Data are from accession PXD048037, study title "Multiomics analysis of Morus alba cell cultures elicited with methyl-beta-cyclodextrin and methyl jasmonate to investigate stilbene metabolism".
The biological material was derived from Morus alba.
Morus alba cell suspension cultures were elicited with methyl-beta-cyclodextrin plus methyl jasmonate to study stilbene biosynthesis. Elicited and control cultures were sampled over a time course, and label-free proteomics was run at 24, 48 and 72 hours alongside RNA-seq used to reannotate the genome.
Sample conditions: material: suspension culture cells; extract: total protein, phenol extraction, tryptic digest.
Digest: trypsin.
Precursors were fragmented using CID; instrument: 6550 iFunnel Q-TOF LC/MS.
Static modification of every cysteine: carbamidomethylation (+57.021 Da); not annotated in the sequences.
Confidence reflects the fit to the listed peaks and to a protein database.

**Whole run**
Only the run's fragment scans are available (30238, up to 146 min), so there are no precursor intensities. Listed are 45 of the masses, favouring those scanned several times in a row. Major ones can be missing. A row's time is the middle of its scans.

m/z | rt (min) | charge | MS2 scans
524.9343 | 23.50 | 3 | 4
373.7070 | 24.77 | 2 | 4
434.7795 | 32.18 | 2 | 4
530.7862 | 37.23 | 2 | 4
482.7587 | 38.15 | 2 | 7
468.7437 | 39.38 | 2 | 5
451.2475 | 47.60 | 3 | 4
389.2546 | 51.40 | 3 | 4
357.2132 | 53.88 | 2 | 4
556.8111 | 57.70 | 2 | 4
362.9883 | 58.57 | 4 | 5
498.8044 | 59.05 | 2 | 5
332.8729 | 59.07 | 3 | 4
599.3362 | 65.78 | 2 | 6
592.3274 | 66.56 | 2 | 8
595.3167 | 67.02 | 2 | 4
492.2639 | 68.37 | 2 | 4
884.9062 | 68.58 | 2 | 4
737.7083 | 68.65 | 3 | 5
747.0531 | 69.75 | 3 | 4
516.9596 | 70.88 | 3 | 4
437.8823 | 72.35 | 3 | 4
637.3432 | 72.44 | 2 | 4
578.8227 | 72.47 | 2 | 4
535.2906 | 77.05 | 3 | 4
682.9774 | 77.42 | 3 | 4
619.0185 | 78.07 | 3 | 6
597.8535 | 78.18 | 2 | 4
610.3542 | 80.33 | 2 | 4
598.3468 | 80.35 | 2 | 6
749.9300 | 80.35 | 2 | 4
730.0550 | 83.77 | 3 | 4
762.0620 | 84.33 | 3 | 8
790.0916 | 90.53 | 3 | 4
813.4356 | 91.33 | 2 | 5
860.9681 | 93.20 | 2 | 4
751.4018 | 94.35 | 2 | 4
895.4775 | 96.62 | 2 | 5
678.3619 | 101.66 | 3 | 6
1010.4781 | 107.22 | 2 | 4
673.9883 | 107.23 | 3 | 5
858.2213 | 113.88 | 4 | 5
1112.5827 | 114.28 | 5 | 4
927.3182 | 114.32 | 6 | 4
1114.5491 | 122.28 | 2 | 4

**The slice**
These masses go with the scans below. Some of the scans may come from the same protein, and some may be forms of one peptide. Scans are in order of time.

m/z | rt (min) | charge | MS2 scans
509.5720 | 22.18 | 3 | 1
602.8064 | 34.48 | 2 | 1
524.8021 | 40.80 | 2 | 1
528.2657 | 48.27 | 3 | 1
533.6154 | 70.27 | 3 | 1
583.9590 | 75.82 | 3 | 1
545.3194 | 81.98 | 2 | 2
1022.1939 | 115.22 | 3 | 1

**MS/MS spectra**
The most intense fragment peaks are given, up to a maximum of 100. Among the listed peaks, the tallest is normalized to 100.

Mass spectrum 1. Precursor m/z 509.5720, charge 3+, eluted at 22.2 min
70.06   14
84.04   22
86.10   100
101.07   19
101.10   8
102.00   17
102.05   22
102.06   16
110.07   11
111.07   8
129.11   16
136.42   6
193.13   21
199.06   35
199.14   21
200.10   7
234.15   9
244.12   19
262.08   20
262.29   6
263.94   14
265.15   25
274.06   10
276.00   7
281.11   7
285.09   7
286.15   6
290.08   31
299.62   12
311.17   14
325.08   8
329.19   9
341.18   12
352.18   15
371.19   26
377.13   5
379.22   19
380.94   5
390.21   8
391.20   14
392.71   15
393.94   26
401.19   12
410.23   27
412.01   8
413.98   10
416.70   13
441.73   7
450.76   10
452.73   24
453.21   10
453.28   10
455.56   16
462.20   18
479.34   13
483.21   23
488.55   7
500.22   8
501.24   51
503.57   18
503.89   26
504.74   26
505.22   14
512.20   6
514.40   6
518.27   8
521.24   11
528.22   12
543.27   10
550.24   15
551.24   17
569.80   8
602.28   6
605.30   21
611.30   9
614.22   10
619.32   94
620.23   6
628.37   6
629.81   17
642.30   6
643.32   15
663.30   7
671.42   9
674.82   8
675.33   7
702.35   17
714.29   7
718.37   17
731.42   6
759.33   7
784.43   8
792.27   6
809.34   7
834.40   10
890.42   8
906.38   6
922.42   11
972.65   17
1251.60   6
Matches:
1) CEPLHGDISQSQR (confidence 0.99)
Matched peaks:
  86.10 imm. L/I
  619.32 y11^2+
  501.24 y4-NH3
  290.08 b2
  84.04 imm. E-H2O
  605.30 y5
  262.08 a2
  503.57 precursor-H2O^3+
  718.37 y6
  70.06 imm. P
  505.22 b9^2+
  922.42 b8
  890.42 y8
  500.22 b4
  518.27 y4
  390.21 y3
  675.33 y12-NH3^2+
  286.15 y2-NH3

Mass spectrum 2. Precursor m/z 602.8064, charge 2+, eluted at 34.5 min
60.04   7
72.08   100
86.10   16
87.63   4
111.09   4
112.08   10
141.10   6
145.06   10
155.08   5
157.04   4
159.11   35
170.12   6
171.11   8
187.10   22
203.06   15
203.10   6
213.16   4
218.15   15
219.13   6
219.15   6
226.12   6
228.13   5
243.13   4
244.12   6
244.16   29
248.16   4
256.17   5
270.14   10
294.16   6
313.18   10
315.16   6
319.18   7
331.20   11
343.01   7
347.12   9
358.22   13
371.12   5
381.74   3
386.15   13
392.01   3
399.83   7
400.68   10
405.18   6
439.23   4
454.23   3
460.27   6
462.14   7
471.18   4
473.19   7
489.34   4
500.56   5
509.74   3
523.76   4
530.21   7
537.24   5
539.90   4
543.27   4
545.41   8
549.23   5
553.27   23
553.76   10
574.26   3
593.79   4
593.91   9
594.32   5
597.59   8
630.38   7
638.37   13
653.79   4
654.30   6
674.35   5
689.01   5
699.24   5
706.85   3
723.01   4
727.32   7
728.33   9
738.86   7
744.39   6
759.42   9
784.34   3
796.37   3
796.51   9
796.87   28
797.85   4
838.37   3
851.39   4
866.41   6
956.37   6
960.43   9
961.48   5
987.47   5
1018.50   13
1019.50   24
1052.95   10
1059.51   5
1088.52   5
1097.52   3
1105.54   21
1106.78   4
Matches:
1) VSGSDEGLEIAK (confidence 0.99)
Matched peaks:
  72.08 imm. V
  159.11 a2
  553.27 y11^2+
  187.10 b2
  1105.54 y11
  86.10 imm. L/I
  218.15 y2
  1018.50 y10
  759.42 y7
  347.12 int(SGSD)
  727.32 b8-H2O
  60.04 imm. S
  630.38 y6
  460.27 y4
  226.12 b3-H2O
  961.48 y9

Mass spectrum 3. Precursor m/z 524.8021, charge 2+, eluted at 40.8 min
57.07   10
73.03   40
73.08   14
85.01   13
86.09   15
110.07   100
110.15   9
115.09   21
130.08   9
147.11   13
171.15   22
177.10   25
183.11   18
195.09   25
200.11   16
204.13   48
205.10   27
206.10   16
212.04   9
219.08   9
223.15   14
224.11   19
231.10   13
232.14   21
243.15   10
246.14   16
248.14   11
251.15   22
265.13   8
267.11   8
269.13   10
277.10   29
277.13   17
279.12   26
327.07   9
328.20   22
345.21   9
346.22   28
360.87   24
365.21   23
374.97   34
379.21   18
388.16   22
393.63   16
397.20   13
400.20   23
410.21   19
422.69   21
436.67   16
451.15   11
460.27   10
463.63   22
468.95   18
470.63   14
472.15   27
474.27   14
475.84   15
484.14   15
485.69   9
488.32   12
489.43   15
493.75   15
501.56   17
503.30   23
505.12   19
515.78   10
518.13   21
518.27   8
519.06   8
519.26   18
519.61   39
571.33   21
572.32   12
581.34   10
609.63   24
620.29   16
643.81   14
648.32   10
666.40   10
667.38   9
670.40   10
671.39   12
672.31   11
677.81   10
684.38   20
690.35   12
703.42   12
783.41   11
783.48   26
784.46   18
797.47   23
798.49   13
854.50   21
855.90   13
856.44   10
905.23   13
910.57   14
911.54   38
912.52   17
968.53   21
Matches:
1) HGAIVPDLAR (confidence 0.99)
Matched peaks:
  110.07 imm. H
  911.54 y9
  783.48 y7
  195.09 b2
  571.33 y5
  854.50 y8
  379.21 b4
  474.27 y4
  690.35 b7
  460.27 b5-H2O
  515.78 precursor-H2O^2+

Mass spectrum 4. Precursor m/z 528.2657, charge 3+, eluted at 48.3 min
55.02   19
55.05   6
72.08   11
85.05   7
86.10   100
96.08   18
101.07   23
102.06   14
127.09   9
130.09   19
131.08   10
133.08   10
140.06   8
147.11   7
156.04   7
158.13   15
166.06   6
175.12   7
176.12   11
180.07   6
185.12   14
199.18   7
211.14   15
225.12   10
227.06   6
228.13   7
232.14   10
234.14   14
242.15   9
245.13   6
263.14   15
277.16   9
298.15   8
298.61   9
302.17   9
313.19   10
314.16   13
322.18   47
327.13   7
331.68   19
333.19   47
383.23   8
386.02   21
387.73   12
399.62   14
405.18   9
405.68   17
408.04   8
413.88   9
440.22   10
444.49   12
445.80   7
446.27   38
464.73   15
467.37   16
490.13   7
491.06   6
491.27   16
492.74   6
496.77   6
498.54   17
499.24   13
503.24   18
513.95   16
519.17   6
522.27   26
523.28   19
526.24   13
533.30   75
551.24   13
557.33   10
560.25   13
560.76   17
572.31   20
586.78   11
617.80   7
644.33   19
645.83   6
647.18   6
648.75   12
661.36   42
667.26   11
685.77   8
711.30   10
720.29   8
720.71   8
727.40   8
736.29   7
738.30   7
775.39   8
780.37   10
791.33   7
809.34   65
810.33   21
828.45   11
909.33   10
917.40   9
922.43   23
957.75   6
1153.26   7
Matches:
1) EEEHAAAALQSLTGR (confidence 0.99)
Matched peaks:
  86.10 imm. L/I
  533.30 y5
  809.34 b8
  333.19 y3
  322.18 y6-H2O^2+
  661.36 y6
  446.27 y4
  522.27 precursor-H2O^3+
  101.07 imm. Q
  922.43 b9
  644.33 y6-NH3
  560.76 b11-NH3^2+
  102.06 a1
  560.25 b11-H2O^2+
  387.73 y7^2+
  828.45 y8-NH3
  667.26 b6
  313.19 int(ALQ)
  232.14 y2
  302.17 int(SLT)
  405.18 b8^2+
  720.29 b7-H2O
  175.12 y1
  738.30 b7
  791.33 b8-H2O

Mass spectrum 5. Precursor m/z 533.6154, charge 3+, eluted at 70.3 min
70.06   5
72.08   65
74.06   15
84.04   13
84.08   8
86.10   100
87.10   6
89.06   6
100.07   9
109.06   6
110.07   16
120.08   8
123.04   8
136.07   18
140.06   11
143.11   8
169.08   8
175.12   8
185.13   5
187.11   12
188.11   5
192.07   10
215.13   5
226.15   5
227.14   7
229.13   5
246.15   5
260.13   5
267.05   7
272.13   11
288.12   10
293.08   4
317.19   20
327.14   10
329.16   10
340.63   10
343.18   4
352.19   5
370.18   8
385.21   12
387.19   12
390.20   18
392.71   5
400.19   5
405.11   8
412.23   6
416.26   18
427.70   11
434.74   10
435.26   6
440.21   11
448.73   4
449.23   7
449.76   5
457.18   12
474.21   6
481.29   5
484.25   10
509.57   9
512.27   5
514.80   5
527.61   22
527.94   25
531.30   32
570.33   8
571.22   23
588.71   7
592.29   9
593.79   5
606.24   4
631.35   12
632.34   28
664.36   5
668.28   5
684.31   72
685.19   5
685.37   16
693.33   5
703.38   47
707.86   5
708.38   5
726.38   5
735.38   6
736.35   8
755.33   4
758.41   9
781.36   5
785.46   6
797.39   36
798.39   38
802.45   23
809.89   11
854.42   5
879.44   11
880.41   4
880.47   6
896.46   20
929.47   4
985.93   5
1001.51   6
Matches:
1) DGHFNILVATDVAAR (confidence 0.99)
Matched peaks:
  86.10 imm. L/I
  684.31 b6
  72.08 imm. V
  703.38 y7
  797.39 b7
  531.30 y5
  632.34 y6
  527.94 precursor-NH3^3+
  571.22 b5
  802.45 y8
  527.61 precursor-H2O^3+
  896.46 b8
  317.19 y3
  416.26 y4
  390.20 b7-H2O^2+
  685.37 y7-H2O
  110.07 imm. H
  74.06 imm. T
  457.18 b4
  387.19 int(VATD)
  879.44 b8-NH3
  484.25 b9^2+
  288.12 int(ATD)
  592.29 b11^2+
  175.12 y1
  120.08 imm. F
  352.19 y7^2+
  392.71 y8-H2O^2+
  514.80 y10^2+
  229.13 y2-NH3
  448.73 b8^2+

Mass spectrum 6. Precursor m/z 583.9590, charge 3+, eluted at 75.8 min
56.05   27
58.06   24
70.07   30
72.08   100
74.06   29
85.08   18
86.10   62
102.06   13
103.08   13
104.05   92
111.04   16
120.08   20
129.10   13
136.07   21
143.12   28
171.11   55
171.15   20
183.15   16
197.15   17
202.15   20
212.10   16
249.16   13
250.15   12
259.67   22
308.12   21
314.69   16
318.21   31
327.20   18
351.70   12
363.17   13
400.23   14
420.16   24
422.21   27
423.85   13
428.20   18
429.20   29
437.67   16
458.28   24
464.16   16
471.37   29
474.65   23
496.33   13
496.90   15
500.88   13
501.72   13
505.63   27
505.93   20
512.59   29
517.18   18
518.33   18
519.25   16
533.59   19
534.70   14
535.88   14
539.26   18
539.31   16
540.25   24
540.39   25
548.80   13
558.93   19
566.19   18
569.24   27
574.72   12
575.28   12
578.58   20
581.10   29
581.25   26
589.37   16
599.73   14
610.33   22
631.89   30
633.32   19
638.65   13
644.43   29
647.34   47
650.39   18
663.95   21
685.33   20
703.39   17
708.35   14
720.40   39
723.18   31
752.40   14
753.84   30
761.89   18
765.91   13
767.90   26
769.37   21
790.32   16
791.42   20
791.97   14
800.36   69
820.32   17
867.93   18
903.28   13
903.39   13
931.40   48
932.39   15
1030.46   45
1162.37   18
Matches: unknown

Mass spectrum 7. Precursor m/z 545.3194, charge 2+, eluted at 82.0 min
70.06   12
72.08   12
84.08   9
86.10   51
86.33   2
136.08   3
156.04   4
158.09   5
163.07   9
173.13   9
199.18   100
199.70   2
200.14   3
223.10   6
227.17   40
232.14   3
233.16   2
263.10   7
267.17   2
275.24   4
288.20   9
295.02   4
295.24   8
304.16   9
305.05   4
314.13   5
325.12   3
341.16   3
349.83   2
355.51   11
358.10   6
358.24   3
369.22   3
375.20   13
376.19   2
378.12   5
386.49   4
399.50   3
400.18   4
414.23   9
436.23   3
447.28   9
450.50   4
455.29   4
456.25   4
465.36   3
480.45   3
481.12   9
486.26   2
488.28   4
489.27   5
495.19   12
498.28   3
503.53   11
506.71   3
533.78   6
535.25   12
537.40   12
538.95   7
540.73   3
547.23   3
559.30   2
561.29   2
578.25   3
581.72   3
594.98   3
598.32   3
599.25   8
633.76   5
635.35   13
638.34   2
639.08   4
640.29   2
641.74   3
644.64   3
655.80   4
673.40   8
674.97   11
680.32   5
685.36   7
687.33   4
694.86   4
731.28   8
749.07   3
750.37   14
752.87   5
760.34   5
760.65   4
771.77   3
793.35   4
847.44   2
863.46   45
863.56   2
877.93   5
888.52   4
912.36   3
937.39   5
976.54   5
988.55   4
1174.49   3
Matches:
1) LIIDFIAER (confidence 0.99)
Matched peaks:
  199.18 a2
  86.10 imm. L/I
  863.46 y7
  227.17 b2
  750.37 y6
  375.20 y3
  635.35 y5
  304.16 y2
  158.09 y1-NH3
  489.27 int(IIDF)
  976.54 y8
  488.28 y4
  455.29 b4

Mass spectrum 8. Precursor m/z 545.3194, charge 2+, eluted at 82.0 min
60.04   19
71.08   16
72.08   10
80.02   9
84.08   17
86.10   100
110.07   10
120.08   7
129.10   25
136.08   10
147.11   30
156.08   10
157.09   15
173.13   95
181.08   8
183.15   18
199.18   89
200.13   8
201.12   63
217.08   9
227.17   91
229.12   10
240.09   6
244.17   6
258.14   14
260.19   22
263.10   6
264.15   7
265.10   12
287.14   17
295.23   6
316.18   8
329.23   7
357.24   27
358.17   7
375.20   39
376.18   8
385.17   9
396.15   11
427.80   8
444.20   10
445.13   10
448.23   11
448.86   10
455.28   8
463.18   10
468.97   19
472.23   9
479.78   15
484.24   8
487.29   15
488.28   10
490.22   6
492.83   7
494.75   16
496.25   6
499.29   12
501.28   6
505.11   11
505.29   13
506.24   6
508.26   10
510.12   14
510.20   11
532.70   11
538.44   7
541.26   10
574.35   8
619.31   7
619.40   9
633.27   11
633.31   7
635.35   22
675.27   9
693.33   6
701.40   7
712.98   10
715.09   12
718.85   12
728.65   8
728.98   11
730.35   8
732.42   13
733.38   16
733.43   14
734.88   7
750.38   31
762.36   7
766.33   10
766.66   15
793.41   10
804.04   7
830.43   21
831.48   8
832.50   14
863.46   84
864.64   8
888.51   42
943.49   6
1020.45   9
Same precursor as scan 7 and at about the same time. Shared peaks include scan 7's b2, b4, y3, y4, y5, y6 and y7.
Matches:
1) LIIDFIAER (confidence 0.98)
Matched peaks:
  86.10 imm. L/I
  227.17 b2
  199.18 a2
  863.46 y7
  375.20 y3
  750.38 y6
  635.35 y5
  287.14 y2-NH3
  479.78 y8-H2O^2+
  488.28 y4
  455.28 b4
  358.17 y3-NH3
  120.08 imm. F

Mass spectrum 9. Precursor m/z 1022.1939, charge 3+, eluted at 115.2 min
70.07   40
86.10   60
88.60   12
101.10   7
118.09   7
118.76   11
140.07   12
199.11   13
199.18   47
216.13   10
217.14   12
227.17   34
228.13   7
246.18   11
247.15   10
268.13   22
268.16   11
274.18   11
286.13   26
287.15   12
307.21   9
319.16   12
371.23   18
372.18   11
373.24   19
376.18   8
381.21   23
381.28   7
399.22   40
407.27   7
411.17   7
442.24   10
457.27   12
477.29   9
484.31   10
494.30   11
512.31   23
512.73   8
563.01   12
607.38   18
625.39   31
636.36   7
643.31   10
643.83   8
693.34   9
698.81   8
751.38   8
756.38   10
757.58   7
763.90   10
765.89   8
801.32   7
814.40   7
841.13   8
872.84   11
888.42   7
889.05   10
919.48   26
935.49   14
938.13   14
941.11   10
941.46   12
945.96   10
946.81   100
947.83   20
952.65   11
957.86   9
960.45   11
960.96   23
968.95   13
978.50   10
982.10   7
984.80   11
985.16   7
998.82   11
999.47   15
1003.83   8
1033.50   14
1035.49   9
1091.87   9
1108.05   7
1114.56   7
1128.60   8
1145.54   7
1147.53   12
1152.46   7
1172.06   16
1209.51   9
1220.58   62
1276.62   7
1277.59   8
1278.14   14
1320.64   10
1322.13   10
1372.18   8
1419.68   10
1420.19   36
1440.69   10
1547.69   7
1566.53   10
Matches:
1) LLPTSIPYDFNIHIMDFQPGEYLNVK (confidence 0.90)
Matched peaks:
  1220.58 y20^2+
  86.10 imm. L/I
  199.18 a2
  70.07 imm. P
  399.22 int(LPTS)
  227.17 b2
  625.39 b6
  919.48 y8
  512.31 b5
  607.38 b6-H2O
  1172.06 y19^2+
  494.30 b5-H2O
  246.18 y2
  1440.69 y12
  1320.64 y22^2+
  1419.68 y24^2+
  407.27 b4-H2O
  636.36 y5

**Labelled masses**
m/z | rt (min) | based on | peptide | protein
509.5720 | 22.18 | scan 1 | CEPLHGDISQSQR | DEAD-box ATP-dependent RNA helicase 53 (W9T057)
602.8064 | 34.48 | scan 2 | VSGSDEGLEIAK | DEAD-box ATP-dependent RNA helicase 53 (W9T057)
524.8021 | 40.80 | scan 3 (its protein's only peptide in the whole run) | HGAIVPDLAR | RNA-binding protein with multiple splicing (W9SPG0) (rests on one peptide)
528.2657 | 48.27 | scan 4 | EEEHAAAALQSLTGR | Splicing factor U2af small subunit B (W9R317)
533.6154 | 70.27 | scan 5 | DGHFNILVATDVAAR | DEAD-box ATP-dependent RNA helicase 53 (W9T057)
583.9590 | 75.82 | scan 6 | unlabelled | -
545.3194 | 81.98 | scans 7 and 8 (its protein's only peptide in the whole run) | LIIDFIAER | GDSL esterase/lipase (W9S455) (rests on one peptide)
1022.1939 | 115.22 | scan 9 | LLPTSIPYDFNIHIMDFQPGEYLNVK | Cupin type-2 domain-containing protein (W9SG45)

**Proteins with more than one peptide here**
- Scans 1, 2 and 5: 3 peptides of DEAD-box ATP-dependent RNA helicase 53 (L484_017721, W9T057, Morus notabilis). These scans cover residues 95-106, 373-385 and 394-408 of its 702 residues.